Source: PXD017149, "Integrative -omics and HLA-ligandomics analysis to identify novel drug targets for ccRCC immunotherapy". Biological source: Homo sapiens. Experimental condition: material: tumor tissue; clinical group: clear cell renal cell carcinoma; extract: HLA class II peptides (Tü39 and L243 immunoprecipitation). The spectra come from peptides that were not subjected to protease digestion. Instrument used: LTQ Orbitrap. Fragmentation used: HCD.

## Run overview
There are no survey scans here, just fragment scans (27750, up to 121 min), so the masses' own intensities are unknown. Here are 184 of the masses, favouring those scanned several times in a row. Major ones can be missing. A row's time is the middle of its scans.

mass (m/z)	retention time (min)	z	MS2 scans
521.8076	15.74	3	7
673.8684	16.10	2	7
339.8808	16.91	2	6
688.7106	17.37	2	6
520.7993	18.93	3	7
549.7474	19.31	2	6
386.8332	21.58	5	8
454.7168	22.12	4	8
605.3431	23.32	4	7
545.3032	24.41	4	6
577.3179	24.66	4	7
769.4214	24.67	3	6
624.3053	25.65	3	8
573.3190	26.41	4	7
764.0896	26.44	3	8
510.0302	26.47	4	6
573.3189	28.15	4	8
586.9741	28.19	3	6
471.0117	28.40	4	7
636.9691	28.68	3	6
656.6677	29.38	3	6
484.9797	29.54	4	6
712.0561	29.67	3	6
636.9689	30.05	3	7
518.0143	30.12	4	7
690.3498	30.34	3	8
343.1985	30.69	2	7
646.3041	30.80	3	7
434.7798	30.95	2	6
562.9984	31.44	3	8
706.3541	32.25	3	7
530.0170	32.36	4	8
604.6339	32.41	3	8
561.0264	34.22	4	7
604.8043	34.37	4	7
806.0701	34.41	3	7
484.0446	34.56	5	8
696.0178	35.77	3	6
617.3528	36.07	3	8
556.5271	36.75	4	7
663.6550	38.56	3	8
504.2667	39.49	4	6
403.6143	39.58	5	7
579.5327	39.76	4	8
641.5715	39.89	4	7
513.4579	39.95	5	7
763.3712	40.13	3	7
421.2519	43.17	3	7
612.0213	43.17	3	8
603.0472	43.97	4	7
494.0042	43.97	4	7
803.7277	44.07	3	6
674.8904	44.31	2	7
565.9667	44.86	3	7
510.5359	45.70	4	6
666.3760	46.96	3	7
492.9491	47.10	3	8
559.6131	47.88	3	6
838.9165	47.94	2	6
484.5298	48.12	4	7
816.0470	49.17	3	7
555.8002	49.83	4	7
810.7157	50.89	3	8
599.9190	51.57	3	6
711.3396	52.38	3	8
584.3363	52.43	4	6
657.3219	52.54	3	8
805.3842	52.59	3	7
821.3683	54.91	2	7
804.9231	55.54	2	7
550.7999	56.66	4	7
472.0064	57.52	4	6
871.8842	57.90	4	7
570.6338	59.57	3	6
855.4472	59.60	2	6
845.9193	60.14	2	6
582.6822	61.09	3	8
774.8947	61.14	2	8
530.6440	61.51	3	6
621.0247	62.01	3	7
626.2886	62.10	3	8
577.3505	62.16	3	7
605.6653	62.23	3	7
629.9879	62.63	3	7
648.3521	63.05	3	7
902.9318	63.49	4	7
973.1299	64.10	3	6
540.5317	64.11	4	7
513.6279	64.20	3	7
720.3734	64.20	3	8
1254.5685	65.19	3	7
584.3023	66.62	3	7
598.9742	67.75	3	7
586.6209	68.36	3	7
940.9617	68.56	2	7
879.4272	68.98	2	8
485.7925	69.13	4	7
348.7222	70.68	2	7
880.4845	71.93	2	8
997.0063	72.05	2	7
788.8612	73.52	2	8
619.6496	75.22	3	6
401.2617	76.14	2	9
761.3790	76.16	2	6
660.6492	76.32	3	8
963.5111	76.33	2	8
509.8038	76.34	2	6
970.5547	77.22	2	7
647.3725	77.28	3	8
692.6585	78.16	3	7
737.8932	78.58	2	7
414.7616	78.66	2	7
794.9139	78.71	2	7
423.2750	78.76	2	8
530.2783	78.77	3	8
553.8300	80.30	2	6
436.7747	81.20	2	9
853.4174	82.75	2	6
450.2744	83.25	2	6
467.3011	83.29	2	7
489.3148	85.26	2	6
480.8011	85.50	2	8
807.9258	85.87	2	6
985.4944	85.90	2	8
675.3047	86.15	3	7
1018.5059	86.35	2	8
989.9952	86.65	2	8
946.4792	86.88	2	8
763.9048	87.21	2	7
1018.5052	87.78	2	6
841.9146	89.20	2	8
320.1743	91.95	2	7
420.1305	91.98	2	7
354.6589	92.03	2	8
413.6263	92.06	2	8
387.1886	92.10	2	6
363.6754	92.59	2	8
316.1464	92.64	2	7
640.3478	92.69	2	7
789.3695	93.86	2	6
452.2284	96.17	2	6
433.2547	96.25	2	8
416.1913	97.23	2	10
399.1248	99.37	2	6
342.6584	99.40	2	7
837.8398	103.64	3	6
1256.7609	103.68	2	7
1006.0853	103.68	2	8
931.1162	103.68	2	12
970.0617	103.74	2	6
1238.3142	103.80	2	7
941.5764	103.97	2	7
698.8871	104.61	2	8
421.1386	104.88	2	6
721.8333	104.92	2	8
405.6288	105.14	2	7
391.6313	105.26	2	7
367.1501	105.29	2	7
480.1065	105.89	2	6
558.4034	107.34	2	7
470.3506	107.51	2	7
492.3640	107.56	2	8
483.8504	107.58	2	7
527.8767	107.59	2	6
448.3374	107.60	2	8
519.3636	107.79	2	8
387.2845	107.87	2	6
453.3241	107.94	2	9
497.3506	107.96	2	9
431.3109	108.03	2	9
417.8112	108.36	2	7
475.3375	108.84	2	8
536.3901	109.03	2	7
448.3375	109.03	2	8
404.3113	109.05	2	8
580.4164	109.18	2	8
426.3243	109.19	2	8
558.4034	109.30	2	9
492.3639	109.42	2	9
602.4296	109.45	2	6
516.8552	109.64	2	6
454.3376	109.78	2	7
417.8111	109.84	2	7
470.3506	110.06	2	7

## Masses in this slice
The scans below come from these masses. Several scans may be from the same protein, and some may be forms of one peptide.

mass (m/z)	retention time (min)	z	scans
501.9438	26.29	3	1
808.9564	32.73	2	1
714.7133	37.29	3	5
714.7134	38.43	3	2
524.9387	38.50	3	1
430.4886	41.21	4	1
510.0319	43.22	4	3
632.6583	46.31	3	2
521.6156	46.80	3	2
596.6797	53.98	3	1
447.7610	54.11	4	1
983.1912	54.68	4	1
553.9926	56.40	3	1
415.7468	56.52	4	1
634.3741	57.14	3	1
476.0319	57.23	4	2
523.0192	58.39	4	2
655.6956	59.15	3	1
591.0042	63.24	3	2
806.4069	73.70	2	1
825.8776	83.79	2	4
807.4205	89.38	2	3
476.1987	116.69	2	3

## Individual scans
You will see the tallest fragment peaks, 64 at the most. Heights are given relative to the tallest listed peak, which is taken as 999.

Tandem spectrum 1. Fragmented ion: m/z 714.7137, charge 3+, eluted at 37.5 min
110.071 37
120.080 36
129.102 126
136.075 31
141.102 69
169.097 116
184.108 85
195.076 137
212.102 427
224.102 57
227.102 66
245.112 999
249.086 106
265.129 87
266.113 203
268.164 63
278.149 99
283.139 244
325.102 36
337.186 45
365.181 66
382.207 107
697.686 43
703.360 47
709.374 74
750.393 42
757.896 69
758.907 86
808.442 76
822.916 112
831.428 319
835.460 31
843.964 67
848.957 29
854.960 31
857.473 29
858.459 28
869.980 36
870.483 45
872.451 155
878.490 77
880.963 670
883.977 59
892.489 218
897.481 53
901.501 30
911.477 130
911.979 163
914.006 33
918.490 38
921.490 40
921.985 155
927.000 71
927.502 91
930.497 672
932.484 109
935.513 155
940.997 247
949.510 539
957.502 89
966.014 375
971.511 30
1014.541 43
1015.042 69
Suggested sequence: NPAVVFVTRKNRQVCANPE [probable, 90%]
Source protein: C-C motif chemokine 5 (CCL5, P13501)
Assigned peaks: F immonium 120.080; internal PA-CO 141.102; internal PA 169.097; a2 184.108; b2-NH3 195.076; b2 212.102; y2-H2O 227.102; y2 245.112; b3-H2O 265.129; b3-NH3 266.113; internal PAV 268.164; b3 283.139; b4-NH3 365.181; b4 382.207; y13^2 757.896; y14-NH3^2 822.916; y14^2 831.428; y15-NH3^2 872.451; y15^2 880.963; b16-NH3^2 883.977; b16^2 892.489; y16-H2O^2 921.490; y16-NH3^2 921.985; y16^2 930.497; b17-NH3^2 940.997; b17^2 949.510; y17-NH3^2 957.502; y17^2 966.014; y18^2 1014.541; y18^2+i 1015.042

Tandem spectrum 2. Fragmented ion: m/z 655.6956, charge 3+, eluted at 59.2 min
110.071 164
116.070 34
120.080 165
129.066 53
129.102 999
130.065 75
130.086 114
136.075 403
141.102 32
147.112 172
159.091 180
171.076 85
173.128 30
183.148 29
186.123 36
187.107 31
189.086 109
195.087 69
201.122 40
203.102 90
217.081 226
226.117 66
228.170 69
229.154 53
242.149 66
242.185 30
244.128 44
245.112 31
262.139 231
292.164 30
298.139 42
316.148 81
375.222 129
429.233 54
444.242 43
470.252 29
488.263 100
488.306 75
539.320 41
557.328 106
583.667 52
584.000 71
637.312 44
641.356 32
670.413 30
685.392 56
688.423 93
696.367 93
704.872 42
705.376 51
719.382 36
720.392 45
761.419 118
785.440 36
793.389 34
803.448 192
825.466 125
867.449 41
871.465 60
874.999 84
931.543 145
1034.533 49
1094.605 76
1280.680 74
Suggested sequence: TDVKIQWYKDSLLLDK [confident, 99%]
Source protein: Interleukin-1 receptor type 2 (IL1R2, P27930)
Assigned peaks: y1-H2O 129.102; y1-NH3 130.086; Y immonium 136.075; y1 147.112; W immonium 159.091; internal SL-CO 173.128; a2 189.086; internal SL 201.122; b2 217.081; internal VK 228.170; internal IQ 242.149; internal KI 242.185; y2-H2O 244.128; y2-NH3 245.112; y2 262.139; internal YK 292.164; b3-H2O 298.139; b3 316.148; y3 375.222; internal DSLL 429.233; b4 444.242; y4 488.306; b5-H2O 539.320; b5 557.328; y14^3 583.667; y14^3+i 584.000; y6-H2O 670.413; b6 685.392; y6 688.423; y11-NH3^2 696.367; y11^2 704.872; y11^2+i 705.376; y12^2 761.419; y7-H2O 785.440; y7 803.448; y13^2 825.466; b7 871.465; y14^2 874.999; y8 931.543; b8 1034.533; y9 1094.605; y10 1280.680

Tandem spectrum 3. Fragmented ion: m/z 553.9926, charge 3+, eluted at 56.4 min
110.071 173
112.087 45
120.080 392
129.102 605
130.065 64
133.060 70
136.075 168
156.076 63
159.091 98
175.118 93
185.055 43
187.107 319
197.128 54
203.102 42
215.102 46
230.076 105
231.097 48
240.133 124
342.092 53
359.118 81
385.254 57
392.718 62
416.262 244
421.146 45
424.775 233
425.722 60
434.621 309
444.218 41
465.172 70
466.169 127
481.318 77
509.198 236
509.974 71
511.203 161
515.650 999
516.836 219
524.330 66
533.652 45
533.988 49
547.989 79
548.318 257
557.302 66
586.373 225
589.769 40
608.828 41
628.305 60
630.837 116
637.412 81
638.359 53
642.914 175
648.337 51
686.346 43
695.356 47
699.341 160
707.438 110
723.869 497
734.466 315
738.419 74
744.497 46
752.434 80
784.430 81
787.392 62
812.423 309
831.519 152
Suggested sequence: DNELRALPPLRLPR [confident, 99%]
Source protein: Vasorin (VASN, Q6EMK4)
Assigned peaks: R-NH3 immonium 112.087; y1 175.118; b2 230.076; b3-NH3 342.092; b3 359.118; y3 385.254; y7-NH3^2 416.262; y7^2 424.775; y11^3 434.621; y8^2 481.318; y13^3 515.650; y9^2 516.836; y4-NH3 524.330; parent-H2O^3 547.989; parent-NH3^3 548.318; y10-NH3^2 586.373; b5 628.305; y5-NH3 637.412; b11^2 638.359; y11-NH3^2 642.914; b6 699.341; y12-NH3^2 707.438; y6-NH3 734.466; a7 784.430; b7 812.423; y7-NH3 831.519
Probably mixed in: DVGEFRAVTELGRPD [z=3] - b2 215.102; y2 231.097; y4 444.218; y5 557.302; y6 686.346; y7 787.392

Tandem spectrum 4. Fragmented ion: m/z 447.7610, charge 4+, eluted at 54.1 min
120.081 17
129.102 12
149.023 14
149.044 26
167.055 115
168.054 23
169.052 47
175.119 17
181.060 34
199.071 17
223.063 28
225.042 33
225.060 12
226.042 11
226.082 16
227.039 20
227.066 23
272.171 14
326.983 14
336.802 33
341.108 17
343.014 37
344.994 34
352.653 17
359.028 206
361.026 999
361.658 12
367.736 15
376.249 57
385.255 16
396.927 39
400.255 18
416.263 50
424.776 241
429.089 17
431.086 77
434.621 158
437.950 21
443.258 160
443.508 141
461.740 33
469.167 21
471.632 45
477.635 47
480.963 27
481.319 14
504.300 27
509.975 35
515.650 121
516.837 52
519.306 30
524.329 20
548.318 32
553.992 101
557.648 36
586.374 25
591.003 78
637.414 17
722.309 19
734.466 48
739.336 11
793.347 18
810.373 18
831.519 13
Compared with scan 3, this peptide measures about 128.06 Da heavier. Shared peaks include scan 3's y1, y3, y7^2, y8^2, y9^2, y11^3 and y13^3.
Suggested sequence: QDNELRALPPLRLPR [confident, 99%]
Source protein: Vasorin (VASN, Q6EMK4)
Assigned peaks: y1 175.119; b2-H2O 226.082; b2-NH3 227.066; y2 272.171; b3-NH3 341.108; y6-NH3^2 367.736; y6^2 376.249; y3 385.255; y10^3 396.927; y7-NH3^2 416.263; y7^2 424.776; y11^3 434.621; parent-H2O^4 443.258; parent-NH3^4 443.508; b8-H2O^2 461.740; b4-H2O 469.167; y12^3 477.635; y8^2 481.319; y13^3 515.650; y9^2 516.837; y4-NH3 524.329; y14^3 553.992; y10-NH3^2 586.374; y5-NH3 637.414; y6-NH3 734.466; b6-NH3 739.336; b7-NH3 810.373; y7-NH3 831.519

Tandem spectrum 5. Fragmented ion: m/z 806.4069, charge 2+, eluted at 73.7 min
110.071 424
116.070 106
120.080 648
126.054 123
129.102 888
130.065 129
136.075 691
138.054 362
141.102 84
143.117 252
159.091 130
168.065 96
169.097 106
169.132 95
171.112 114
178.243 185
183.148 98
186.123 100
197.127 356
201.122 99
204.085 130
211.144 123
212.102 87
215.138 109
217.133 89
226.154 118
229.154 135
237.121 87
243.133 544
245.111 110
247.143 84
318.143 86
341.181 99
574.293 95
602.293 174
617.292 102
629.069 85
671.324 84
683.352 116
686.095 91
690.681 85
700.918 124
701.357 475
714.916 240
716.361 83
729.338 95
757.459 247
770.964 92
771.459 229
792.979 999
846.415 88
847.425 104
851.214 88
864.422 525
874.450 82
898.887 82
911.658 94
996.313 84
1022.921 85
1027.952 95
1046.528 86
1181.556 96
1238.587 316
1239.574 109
Suggested sequence: TYSIHVYPGYGIEI [probable, 90%]
Source protein: Seizure 6-like protein 2 (SEZ6L2, Q6UXD5)
Assigned peaks: H immonium 110.071; Y immonium 136.075; a2 237.121; y2-H2O 243.133; internal YPG 318.143; y10^2 574.293; b5 602.293; internal PGYGIE 617.292; b6-H2O 683.352; b6 701.357; b7-H2O 846.415; b7 864.422; b10 1181.556; b11 1238.587

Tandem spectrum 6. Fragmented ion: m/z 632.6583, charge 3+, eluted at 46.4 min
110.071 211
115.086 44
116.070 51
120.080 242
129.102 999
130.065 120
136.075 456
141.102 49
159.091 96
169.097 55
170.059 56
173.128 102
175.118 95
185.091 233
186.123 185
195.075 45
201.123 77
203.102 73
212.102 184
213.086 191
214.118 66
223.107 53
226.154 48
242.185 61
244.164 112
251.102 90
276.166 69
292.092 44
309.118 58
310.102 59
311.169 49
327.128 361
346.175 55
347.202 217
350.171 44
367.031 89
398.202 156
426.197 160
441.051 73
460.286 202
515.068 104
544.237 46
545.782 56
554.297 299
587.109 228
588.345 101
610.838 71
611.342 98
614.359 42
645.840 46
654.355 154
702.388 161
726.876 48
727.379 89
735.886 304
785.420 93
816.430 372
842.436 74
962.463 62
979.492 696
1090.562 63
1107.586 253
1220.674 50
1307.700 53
Suggested sequence: DPNVYSIKYNNQLATR [confident, 99%]
Source protein: Integrin alpha-V (ITGAV, P06756)
Assigned peaks: Y immonium 136.075; internal SI-CO 173.128; y1 175.118; a2 185.091; internal NV-CO 186.123; b2-H2O 195.075; internal SI 201.123; internal PN 212.102; b2 213.086; internal NV 214.118; internal YS-CO 223.107; internal IK 242.185; internal YS 251.102; y2 276.166; b3-H2O 309.118; b3-NH3 310.102; internal PNV 311.169; b3 327.128; y3 347.202; internal VYS 350.171; a4 398.202; b4 426.197; y4 460.286; y9-NH3^2 545.782; y9^2 554.297; y5 588.345; y10^2 610.838; y10^2+i 611.342; y11-NH3^2 645.840; y11^2 654.355; y6 702.388; y12-H2O^2 726.876; y12-NH3^2 727.379; y12^2 735.886; y13^2 785.420; y7 816.430; y14^2 842.436; y8-NH3 962.463; y8 979.492; y9-NH3 1090.562; y9 1107.586; y10 1220.674; y11 1307.700

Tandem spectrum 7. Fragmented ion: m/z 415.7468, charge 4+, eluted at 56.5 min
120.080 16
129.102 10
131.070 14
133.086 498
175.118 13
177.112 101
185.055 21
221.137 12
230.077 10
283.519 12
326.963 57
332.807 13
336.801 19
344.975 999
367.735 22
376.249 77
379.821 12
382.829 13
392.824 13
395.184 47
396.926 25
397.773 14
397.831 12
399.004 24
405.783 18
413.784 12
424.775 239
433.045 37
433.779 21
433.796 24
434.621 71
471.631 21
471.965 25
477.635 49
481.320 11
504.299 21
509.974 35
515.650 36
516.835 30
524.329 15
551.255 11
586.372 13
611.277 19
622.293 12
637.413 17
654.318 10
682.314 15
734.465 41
Same neutral mass as scan 3, at another charge and at about the same time. Shared peaks include that scan's b2, y1, y7^2, y8^2, y9^2, y11^3 and y13^3.
Suggested sequence: DNELRALPPLRLPR [confident, 99%]
Source protein: Vasorin (VASN, Q6EMK4)
Assigned peaks: y1 175.118; b2 230.077; y7^3 283.519; y6-NH3^2 367.735; y6^2 376.249; y10^3 396.926; y7^2 424.775; y11^3 434.621; y12^3 477.635; y8^2 481.320; y13^3 515.650; y9^2 516.835; y4-NH3 524.329; y10-NH3^2 586.372; b5-NH3 611.277; y5-NH3 637.413; b6-NH3 682.314; y6-NH3 734.465

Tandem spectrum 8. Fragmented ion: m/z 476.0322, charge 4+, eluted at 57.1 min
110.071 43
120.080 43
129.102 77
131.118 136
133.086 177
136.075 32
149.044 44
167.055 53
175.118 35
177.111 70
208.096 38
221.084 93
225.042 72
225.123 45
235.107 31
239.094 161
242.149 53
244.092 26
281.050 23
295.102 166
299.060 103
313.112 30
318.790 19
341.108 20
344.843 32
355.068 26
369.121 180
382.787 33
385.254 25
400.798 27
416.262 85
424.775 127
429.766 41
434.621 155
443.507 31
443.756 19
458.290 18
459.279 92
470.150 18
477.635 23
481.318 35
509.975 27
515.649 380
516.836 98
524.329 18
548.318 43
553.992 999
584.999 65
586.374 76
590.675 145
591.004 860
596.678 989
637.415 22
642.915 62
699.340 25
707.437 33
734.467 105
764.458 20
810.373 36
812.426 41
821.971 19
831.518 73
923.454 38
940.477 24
Compared with scan 4, the neutral mass is about 113.08 Da heavier. Recurring here: scan 4's y3, y7^2, y8^2, y9^2, y11^3, y12^3, y13^3 and y14^3.
Suggested sequence: LQDNELRALPPLRLPR [confident, 99%]
Source protein: Vasorin (VASN, Q6EMK4)
Assigned peaks: y1 175.118; b2-NH3 225.123; b2 242.149; internal QD 244.092; y3 385.254; y7-NH3^2 416.262; y7^2 424.775; y11^3 434.621; y12^3 477.635; y8^2 481.318; y13^3 515.649; y9^2 516.836; y4-NH3 524.329; y14^3 553.992; y10-NH3^2 586.374; y15^3 596.678; y5-NH3 637.415; y11-NH3^2 642.915; y12-NH3^2 707.437; y6-NH3 734.467; y13-NH3^2 764.458; y14-NH3^2 821.971; y7-NH3 831.518; b8-NH3 923.454; b8 940.477

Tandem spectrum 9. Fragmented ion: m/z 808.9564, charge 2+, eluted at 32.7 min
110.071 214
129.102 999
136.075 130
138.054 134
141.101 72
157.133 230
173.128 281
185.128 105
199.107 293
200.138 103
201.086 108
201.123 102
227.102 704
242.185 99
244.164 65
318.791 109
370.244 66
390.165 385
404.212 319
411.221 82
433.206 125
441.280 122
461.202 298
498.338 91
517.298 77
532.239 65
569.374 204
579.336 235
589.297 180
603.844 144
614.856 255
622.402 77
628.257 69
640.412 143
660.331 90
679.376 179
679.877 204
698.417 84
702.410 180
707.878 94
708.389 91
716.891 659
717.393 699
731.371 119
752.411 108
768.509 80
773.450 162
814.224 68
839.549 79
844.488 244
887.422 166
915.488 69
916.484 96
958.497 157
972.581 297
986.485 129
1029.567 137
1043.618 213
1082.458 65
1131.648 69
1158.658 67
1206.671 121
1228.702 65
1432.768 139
Suggested sequence: LAPEYAKAAGKLKAEG [confident, 99%]
Source protein: Protein disulfide-isomerase (P4HB, P07237)
Assigned peaks: Y immonium 136.075; a2 157.133; b2 185.128; internal AGKL 370.244; internal PEY 390.165; y4 404.212; b4 411.221; internal APEY 461.202; y5 517.298; internal PEYAK 589.297; y12^2 603.844; internal PEYAKA 660.331; y7 702.410; y14-H2O^2 707.878; y14^2 716.891; y14^2+i 717.393; y15^2 752.411; y8 773.450; y9 844.488; b9 915.488; y10 972.581; y11 1043.618; y12 1206.671; y14 1432.768

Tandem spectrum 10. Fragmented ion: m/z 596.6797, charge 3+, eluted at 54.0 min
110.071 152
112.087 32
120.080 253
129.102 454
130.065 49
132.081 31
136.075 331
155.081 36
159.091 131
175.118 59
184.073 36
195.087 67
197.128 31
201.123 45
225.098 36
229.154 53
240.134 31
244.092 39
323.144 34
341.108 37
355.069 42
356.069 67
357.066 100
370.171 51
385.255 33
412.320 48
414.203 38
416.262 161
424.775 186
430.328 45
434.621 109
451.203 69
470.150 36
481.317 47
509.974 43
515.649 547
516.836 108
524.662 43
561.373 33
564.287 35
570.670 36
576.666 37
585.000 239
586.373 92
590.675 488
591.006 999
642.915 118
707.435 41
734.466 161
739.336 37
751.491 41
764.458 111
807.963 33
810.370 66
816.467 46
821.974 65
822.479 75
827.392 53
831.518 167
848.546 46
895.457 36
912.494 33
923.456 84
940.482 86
The same neutral mass as scan 4, in a different charge state and at about the same time. Recurring here: scan 4's y1, y3, y7^2, y8^2, y9^2 and y13^3.
Suggested sequence: QDNELRALPPLRLPR [confident, 99%]
Source protein: Vasorin (VASN, Q6EMK4)
Assigned peaks: R-NH3 immonium 112.087; y1 175.118; b2 244.092; b3-NH3 341.108; b6-NH3^2 370.171; y3 385.255; b7^2 414.203; y7-NH3^2 416.262; y7^2 424.775; b4-NH3 470.150; y8^2 481.317; y13^3 515.649; y9^2 516.836; y10-NH3^2 586.373; parent-H2O^3 590.675; parent-NH3^3 591.006; y11-NH3^2 642.915; y12-NH3^2 707.435; y6-NH3 734.466; b6-NH3 739.336; y6 751.491; y13-NH3^2 764.458; b7-NH3 810.370; y14-NH3^2 821.974; y14-NH3^2+i 822.479; b7 827.392; y7-NH3 831.518; y7 848.546; b8-NH3 923.456; b8 940.482

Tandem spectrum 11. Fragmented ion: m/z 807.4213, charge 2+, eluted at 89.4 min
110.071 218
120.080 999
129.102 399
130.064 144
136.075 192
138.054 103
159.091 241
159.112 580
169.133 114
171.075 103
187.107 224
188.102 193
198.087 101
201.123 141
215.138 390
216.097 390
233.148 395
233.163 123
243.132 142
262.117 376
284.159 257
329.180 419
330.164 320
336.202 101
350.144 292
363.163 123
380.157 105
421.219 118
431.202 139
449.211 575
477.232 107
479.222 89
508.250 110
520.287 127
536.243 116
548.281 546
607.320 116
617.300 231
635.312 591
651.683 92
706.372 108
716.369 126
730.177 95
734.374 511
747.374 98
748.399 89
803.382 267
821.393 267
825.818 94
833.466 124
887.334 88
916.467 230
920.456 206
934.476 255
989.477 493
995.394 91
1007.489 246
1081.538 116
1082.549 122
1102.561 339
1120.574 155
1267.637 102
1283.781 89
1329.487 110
Suggested sequence: SVPDHVVWSLFNTL [confident, 99%]
Source protein: Interferon-induced transmembrane protein 2 (IFITM2, Q01629) (or a close relative)
Assigned peaks: H immonium 110.071; F immonium 120.080; W immonium 159.091; a2 159.112; b2 187.107; internal NT-CO 188.102; internal NT-H2O 198.087; internal SL 201.123; y2-H2O 215.138; internal NT 216.097; y2 233.148; internal FN 262.117; b3 284.159; y3-H2O 329.180; y3-NH3 330.164; internal HVV 336.202; internal PDH 350.144; internal FNT 363.163; internal VPDH 449.211; y4-NH3 477.232; a5 508.250; b5 536.243; internal PDHVV 548.281; a6 607.320; b6-H2O 617.300; b6 635.312; b7-H2O 716.369; b7 734.374; b8 920.456; b9-H2O 989.477; b9 1007.489; b10-H2O 1102.561; b10 1120.574; b11 1267.637

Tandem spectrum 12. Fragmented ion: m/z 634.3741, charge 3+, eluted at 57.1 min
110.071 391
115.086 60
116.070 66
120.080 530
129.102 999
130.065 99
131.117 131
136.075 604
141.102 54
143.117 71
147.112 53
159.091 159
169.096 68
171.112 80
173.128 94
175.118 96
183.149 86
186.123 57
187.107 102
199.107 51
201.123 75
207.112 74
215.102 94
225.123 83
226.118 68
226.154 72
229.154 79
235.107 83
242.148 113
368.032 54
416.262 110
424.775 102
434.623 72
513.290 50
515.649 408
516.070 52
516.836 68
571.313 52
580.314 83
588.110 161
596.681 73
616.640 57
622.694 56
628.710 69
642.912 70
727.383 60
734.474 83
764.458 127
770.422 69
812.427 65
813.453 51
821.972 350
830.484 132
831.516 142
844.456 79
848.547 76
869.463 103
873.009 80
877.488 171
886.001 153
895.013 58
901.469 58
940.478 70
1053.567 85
Same neutral mass as scan 8, at another charge and at about the same time. Recurring here: that scan's b2, b8, y1, y7^2, y9^2, y13^3 and y15^3.
Suggested sequence: LQDNELRALPPLRLPR [probable, 90%]
Source protein: Vasorin (VASN, Q6EMK4)
Assigned peaks: y1 175.118; b2-NH3 225.123; b2 242.148; y7-NH3^2 416.262; y7^2 424.775; y13^3 515.649; y9^2 516.836; y15^3 596.681; y11-NH3^2 642.912; y6-NH3 734.474; y13-NH3^2 764.458; y14-NH3^2 821.972; y14^2 830.484; y7-NH3 831.516; y7 848.547; y15-NH3^2 886.001; b8 940.478; b9 1053.567

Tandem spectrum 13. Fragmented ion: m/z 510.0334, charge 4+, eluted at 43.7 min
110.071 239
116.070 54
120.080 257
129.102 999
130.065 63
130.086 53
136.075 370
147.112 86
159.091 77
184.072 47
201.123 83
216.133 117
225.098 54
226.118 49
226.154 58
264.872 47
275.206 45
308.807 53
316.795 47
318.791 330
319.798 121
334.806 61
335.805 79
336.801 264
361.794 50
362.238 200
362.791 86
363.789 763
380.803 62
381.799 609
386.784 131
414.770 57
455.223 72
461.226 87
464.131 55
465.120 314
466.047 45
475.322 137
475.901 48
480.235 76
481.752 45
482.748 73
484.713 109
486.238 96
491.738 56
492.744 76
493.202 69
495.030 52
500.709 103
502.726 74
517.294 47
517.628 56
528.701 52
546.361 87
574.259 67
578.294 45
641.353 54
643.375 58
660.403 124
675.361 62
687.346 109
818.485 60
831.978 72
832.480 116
Suggested sequence: DGSKWIKQYTGINAISKK [probable, 90%]
Source protein: Actin-related protein 3 (ACTR3, P61158)
Assigned peaks: y1-H2O 129.102; y1-NH3 130.086; Y immonium 136.075; y1 147.112; W immonium 159.091; y2 275.206; y3 362.238; y4 475.322; y5 546.361; b5 574.259; y6-NH3 643.375; y6 660.403; b6 687.346

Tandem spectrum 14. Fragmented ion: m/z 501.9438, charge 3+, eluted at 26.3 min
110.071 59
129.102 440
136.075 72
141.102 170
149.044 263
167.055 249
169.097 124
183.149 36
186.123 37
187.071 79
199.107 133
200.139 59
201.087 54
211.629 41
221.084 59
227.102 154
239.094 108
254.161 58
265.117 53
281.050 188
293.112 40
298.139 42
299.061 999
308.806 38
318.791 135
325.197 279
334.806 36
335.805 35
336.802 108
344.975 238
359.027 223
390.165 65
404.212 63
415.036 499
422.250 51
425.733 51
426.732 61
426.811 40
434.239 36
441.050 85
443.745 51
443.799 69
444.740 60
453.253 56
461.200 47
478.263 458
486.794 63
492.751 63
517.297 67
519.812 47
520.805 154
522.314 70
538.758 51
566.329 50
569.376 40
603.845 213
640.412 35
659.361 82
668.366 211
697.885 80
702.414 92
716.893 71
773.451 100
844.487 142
Relative to scan 9, this peptide measures about 113.09 Da lighter. Recurring here: scan 9's y4, y5, y7, y8, y9, y12^2 and y14^2. Moved by the same mass: that scan's b4 to 298.139 (b3 here).
Suggested sequence: APEYAKAAGKLKAEG [confident, 99%]
Source protein: Protein disulfide-isomerase (P4HB, P07237)
Assigned peaks: Y immonium 136.075; a2 141.102; b2 169.097; y2-H2O 187.071; b3 298.139; internal PEY 390.165; y4 404.212; internal YAKA 434.239; b4 461.200; y14^3 478.263; y10^2 486.794; y5 517.297; y11^2 522.314; y12^2 603.845; y13-H2O^2 659.361; y13^2 668.366; y7 702.414; y14^2 716.893; y8 773.451; y9 844.487

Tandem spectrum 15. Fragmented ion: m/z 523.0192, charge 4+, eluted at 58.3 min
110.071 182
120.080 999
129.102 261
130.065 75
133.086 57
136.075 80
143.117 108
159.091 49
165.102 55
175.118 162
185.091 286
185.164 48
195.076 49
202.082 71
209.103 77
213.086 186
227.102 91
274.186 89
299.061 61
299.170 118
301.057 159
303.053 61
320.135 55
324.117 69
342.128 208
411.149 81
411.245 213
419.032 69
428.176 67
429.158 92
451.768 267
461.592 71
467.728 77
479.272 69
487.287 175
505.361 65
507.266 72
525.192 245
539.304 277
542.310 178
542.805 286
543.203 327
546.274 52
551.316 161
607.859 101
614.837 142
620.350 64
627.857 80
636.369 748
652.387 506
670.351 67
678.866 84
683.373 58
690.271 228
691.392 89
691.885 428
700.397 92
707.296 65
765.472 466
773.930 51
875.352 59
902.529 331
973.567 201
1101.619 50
Suggested sequence: DPESNFQGLQAHLLQHVR [probable, 90%]; alternatively PDESNFQGLQAHLLQHVR [unlikely, 5%]
Two adjacent residues could be the other way round.
Source protein: GDH/6PGL endoplasmic bifunctional protein (H6PD, O95479)
Assigned peaks, taking the likeliest candidate: H immonium 110.071; F immonium 120.080; y1 175.118; a2 185.091; b2-H2O 195.076; internal SN 202.082; internal AH 209.103; b2 213.086; internal PE 227.102; y2 274.186; internal QGL 299.170; b3-H2O 324.117; b3 342.128; b4-H2O 411.149; y3 411.245; internal PESN 428.176; b4 429.158; y7^2 451.768; y8^2 487.287; b5-H2O 525.192; y4 539.304; y9-NH3^2 542.805; b5 543.203; y9^2 551.316; y10^2 607.859; y11-NH3^2 627.857; y11^2 636.369; y5 652.387; b6 690.271; y12-NH3^2 691.885; y12^2 700.397; y6 765.472; y13^2 773.930; b8 875.352; y7 902.529; y8 973.567; y9 1101.619

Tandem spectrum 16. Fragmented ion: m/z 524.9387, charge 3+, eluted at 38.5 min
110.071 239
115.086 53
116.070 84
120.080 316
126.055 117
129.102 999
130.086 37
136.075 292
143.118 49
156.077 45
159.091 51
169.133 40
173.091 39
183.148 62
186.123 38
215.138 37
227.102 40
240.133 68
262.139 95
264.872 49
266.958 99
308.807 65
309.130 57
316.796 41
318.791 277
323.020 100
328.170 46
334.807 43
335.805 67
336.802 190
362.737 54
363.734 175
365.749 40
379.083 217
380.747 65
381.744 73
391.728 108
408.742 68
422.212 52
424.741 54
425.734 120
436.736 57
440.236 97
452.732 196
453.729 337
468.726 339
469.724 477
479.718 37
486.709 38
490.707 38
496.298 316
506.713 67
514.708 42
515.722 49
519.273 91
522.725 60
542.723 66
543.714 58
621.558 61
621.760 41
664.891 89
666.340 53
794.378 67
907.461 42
Suggested sequence: GGGHIKDELFGTVKD [probable, 90%]
Source protein: Twinfilin-2 (TWF2, Q6IBS0)
Assigned peaks: H immonium 110.071; F immonium 120.080; y2 262.139; b4 309.130; b5 422.212; y5 519.273; y6 666.340; b8 794.378; b9 907.461

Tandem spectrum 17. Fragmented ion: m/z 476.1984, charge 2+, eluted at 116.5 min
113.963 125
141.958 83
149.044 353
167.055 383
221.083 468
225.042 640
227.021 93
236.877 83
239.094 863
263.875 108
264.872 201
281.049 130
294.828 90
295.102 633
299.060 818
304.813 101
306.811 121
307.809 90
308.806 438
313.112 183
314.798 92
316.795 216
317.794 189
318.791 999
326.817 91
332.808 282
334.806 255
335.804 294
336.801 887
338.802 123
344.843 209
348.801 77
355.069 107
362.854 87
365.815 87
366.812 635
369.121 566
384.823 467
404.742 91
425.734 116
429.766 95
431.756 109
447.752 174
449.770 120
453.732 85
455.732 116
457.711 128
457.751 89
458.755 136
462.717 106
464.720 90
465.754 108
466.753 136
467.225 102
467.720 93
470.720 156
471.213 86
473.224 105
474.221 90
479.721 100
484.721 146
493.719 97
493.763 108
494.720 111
Suggested sequence: unassigned

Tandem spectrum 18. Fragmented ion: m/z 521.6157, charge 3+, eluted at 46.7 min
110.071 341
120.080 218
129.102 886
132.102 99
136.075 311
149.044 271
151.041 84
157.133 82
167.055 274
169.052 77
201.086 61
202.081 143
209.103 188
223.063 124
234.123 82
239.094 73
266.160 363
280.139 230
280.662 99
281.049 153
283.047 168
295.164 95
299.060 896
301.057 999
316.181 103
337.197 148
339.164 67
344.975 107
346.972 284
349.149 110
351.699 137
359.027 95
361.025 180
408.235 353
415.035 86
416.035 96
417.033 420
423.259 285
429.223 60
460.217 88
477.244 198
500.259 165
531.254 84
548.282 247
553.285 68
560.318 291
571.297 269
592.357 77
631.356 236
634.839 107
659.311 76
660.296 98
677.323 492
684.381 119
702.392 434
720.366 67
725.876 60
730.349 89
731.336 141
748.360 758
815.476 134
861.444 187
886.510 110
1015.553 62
Suggested sequence: KSNFAEALAAHKYL [confident, 99%]
Source protein: Protein disulfide-isomerase (P4HB, P07237)
Assigned peaks: H immonium 110.071; F immonium 120.080; y1 132.102; Y immonium 136.075; internal AE 201.086; internal SN 202.081; internal AH 209.103; internal HK 266.160; internal AAH 280.139; y4^2 280.662; y2 295.164; y5^2 316.181; internal AHK 337.197; b6^2 339.164; internal SNF 349.149; y6^2 351.699; internal AAHK 408.235; y3 423.259; internal HKY 429.223; b4-NH3 460.217; b4 477.244; internal AHKY 500.259; b5-NH3 531.254; b5 548.282; y4 560.318; y5 631.356; b12^2 634.839; b6-H2O 659.311; b6-NH3 660.296; b6 677.323; y6 702.392; a7 720.366; b7-H2O 730.349; b7-NH3 731.336; b7 748.360; y7 815.476; b8 861.444; y8 886.510; y9 1015.553

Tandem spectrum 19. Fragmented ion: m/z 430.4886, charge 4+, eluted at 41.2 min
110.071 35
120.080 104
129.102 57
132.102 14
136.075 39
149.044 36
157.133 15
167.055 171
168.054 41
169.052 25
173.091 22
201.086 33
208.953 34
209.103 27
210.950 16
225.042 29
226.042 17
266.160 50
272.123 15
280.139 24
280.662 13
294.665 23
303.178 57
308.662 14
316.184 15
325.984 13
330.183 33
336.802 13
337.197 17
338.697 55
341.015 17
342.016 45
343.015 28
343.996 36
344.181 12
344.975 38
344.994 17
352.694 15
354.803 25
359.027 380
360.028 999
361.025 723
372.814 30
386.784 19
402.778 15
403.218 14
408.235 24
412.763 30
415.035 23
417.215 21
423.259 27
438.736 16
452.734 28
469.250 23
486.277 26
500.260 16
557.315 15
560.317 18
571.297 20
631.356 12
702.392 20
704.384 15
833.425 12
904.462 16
Compared with scan 18, the neutral mass is about 156.10 Da heavier. Recurring here: scan 18's y1, y3, y4, y4^2, y5, y5^2 and y6. Shifted by that mass, divided by the ion's charge: that scan's b5 to 704.384 (b6 here), b6 to 833.425 (b7 here), b6^2 to 417.215 (b7^2 here), b7 to 904.462 (b8 here).
Suggested sequence: RKSNFAEALAAHKYL [probable, 90%]
Source protein: Protein disulfide-isomerase (P4HB, P07237)
Assigned peaks: H immonium 110.071; F immonium 120.080; y1 132.102; Y immonium 136.075; y4^2 280.662; b5-NH3^2 308.662; y5^2 316.184; b6-NH3^2 344.181; b6^2 352.694; b7^2 417.215; y3 423.259; b8^2 452.734; b4-NH3 469.250; b4 486.277; y4 560.317; y5 631.356; y6 702.392; b6 704.384; b7 833.425; b8 904.462

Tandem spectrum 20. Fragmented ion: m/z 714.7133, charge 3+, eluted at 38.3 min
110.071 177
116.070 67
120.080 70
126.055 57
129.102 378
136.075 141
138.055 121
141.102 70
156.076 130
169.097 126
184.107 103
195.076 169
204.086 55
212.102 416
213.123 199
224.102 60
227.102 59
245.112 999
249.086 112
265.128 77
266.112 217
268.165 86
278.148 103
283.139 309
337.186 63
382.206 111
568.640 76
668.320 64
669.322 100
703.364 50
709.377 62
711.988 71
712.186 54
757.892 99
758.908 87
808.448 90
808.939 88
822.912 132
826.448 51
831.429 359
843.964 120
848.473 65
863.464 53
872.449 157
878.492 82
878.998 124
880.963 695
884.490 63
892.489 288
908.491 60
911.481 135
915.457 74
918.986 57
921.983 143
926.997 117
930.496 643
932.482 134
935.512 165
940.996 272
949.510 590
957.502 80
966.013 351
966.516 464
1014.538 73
The same precursor as scan 1. Shared peaks include scan 1's b17^2, y2, y13^2, y14^2, y15^2, y16^2, y17^2 and y18^2.
Suggested sequence: NPAVVFVTRKNRQVCANPE [probable, 90%]
Source protein: C-C motif chemokine 5 (CCL5, P13501)
Assigned peaks: F immonium 120.080; internal PA-CO 141.102; internal PA 169.097; a2 184.107; b2-NH3 195.076; b2 212.102; y2-H2O 227.102; y2 245.112; b3-H2O 265.128; b3-NH3 266.112; internal PAV 268.165; b3 283.139; b4 382.206; y13^2 757.892; y14-NH3^2 822.912; y14^2 831.429; y15-NH3^2 872.449; y15^2 880.963; b16^2 892.489; y16-NH3^2 921.983; y16^2 930.496; b17-NH3^2 940.996; b17^2 949.510; y17-NH3^2 957.502; y17^2 966.013; y17^2+i 966.516; y18^2 1014.538

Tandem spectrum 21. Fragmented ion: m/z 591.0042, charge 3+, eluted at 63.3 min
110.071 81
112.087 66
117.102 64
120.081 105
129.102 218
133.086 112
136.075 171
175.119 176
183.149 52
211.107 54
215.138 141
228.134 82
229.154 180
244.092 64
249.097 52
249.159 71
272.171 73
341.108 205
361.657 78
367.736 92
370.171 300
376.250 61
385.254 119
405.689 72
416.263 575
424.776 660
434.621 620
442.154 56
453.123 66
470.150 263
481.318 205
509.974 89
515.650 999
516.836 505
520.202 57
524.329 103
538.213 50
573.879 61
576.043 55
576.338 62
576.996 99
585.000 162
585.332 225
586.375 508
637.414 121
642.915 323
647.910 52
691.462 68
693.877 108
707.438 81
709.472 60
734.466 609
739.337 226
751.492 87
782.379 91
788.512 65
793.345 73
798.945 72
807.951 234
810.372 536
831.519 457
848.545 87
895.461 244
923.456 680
Compared with scan 4, this peptide measures about 17.02 Da lighter. Shared peaks include scan 4's y1, y2, y3, y6^2, y7^2, y8^2, y9^2 and y13^3.
Suggested sequence: (pyro)-QDNELRALPPLRLPR [confident, 99%]
Source protein: Vasorin (VASN, Q6EMK4)
Assigned peaks: R-NH3 immonium 112.087; y1 175.119; internal NE 244.092; y2 272.171; b3 341.108; b6-NH3^2 361.657; y6-NH3^2 367.736; b6^2 370.171; y6^2 376.250; y3 385.254; b7^2 405.689; y7-NH3^2 416.263; y7^2 424.776; a4 442.154; b4-NH3 453.123; b4 470.150; y8^2 481.318; y13^3 515.650; y9^2 516.836; y4-NH3 524.329; parent-H2O^3 585.000; parent-NH3^3 585.332; y10-NH3^2 586.375; y5-NH3 637.414; y11-NH3^2 642.915; b12^2 693.877; y12-NH3^2 707.438; y6-NH3 734.466; b6 739.337; y6 751.492; a7 782.379; b7-NH3 793.345; b14^2 798.945; b7 810.372; y7-NH3 831.519; y7 848.545; a8 895.461; b8 923.456

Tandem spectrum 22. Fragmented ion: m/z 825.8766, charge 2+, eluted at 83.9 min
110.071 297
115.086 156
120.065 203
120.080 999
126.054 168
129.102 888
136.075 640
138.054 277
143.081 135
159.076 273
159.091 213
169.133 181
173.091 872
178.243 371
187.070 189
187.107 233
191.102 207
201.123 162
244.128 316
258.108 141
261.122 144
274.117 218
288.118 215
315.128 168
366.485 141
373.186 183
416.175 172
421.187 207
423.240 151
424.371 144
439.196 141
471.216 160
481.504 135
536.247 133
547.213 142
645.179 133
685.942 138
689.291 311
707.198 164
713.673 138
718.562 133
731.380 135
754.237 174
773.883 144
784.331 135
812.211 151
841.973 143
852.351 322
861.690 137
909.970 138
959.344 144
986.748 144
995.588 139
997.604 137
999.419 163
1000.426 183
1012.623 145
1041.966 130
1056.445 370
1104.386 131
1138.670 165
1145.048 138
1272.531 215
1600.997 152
Suggested sequence: TGEQMAAYFGFSVAAT [confident, 99%]
Source protein: Integrin alpha-V (ITGAV, P06756)
Assigned peaks: y1 120.065; F immonium 120.080; Y immonium 136.075; b2 159.076; y2-H2O 173.091; y2 191.102; y3-H2O 244.128; b3 288.118; internal GEQ 315.128; b4 416.175; internal AYFG 439.196; b5 547.213; b7 689.291; b8 852.351; b9 999.419; b9+i 1000.426; b10 1056.445; b12-H2O 1272.531

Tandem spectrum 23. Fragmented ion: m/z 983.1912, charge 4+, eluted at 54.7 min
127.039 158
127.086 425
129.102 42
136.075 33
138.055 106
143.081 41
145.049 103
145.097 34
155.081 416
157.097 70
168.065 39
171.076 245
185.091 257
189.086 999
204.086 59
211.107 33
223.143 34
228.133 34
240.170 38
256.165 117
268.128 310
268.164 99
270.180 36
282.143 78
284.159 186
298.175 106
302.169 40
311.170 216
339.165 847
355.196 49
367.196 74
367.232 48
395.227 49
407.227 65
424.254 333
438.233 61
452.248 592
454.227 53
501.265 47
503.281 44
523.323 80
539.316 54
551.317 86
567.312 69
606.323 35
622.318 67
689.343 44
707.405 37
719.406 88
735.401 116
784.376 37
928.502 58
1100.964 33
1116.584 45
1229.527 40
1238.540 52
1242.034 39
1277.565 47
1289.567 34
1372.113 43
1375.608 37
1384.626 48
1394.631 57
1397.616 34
Suggested sequence: no confident match

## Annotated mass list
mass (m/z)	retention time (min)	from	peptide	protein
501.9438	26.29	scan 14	APEYAKAAGKLKAEG	P4HB
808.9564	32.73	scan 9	LAPEYAKAAGKLKAEG	P4HB
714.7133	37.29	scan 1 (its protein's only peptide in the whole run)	NPAVVFVTRKNRQVCANPE	CCL5 (rests on one peptide)
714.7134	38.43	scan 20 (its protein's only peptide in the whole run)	NPAVVFVTRKNRQVCANPE	CCL5 (rests on one peptide)
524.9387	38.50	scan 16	GGGHIKDELFGTVKD	TWF2
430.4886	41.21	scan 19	RKSNFAEALAAHKYL	P4HB
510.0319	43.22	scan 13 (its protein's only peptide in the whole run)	DGSKWIKQYTGINAISKK	ACTR3 (rests on one peptide)
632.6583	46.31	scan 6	DPNVYSIKYNNQLATR	ITGAV
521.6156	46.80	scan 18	KSNFAEALAAHKYL	P4HB
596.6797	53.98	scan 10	QDNELRALPPLRLPR	VASN
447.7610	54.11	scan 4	QDNELRALPPLRLPR	VASN
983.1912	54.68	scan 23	unlabelled	-
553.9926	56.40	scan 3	DNELRALPPLRLPR	VASN
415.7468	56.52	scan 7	DNELRALPPLRLPR	VASN
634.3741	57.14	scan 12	LQDNELRALPPLRLPR	VASN
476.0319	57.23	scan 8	LQDNELRALPPLRLPR	VASN
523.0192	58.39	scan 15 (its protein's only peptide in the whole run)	DPESNFQGLQAHLLQHVR	H6PD (rests on one peptide)
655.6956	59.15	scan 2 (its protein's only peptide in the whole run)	TDVKIQWYKDSLLLDK	IL1R2 (rests on one peptide)
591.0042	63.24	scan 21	(pyro)-QDNELRALPPLRLPR	VASN
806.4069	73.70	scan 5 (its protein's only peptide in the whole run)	TYSIHVYPGYGIEI	SEZ6L2 (rests on one peptide)
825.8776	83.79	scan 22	TGEQMAAYFGFSVAAT	ITGAV
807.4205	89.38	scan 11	SVPDHVVWSLFNTL	IFITM2 (or a close relative)
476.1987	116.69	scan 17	unlabelled	-

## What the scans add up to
- Scans 3, 4, 7, 8, 10, 12 and 21: 3 peptides of Vasorin (VASN, Q6EMK4). These scans cover residues 155-170 of its 673 residues.
- Scans 6 and 22: 2 peptides of Integrin alpha-V (ITGAV, P06756). These scans cover residues 226-241 and 298-313 of its 1048 residues.
- Scans 9, 14, 18 and 19: 4 peptides of Protein disulfide-isomerase (P4HB, P07237). These scans cover residues 30-44 and 59-74 of its 508 residues.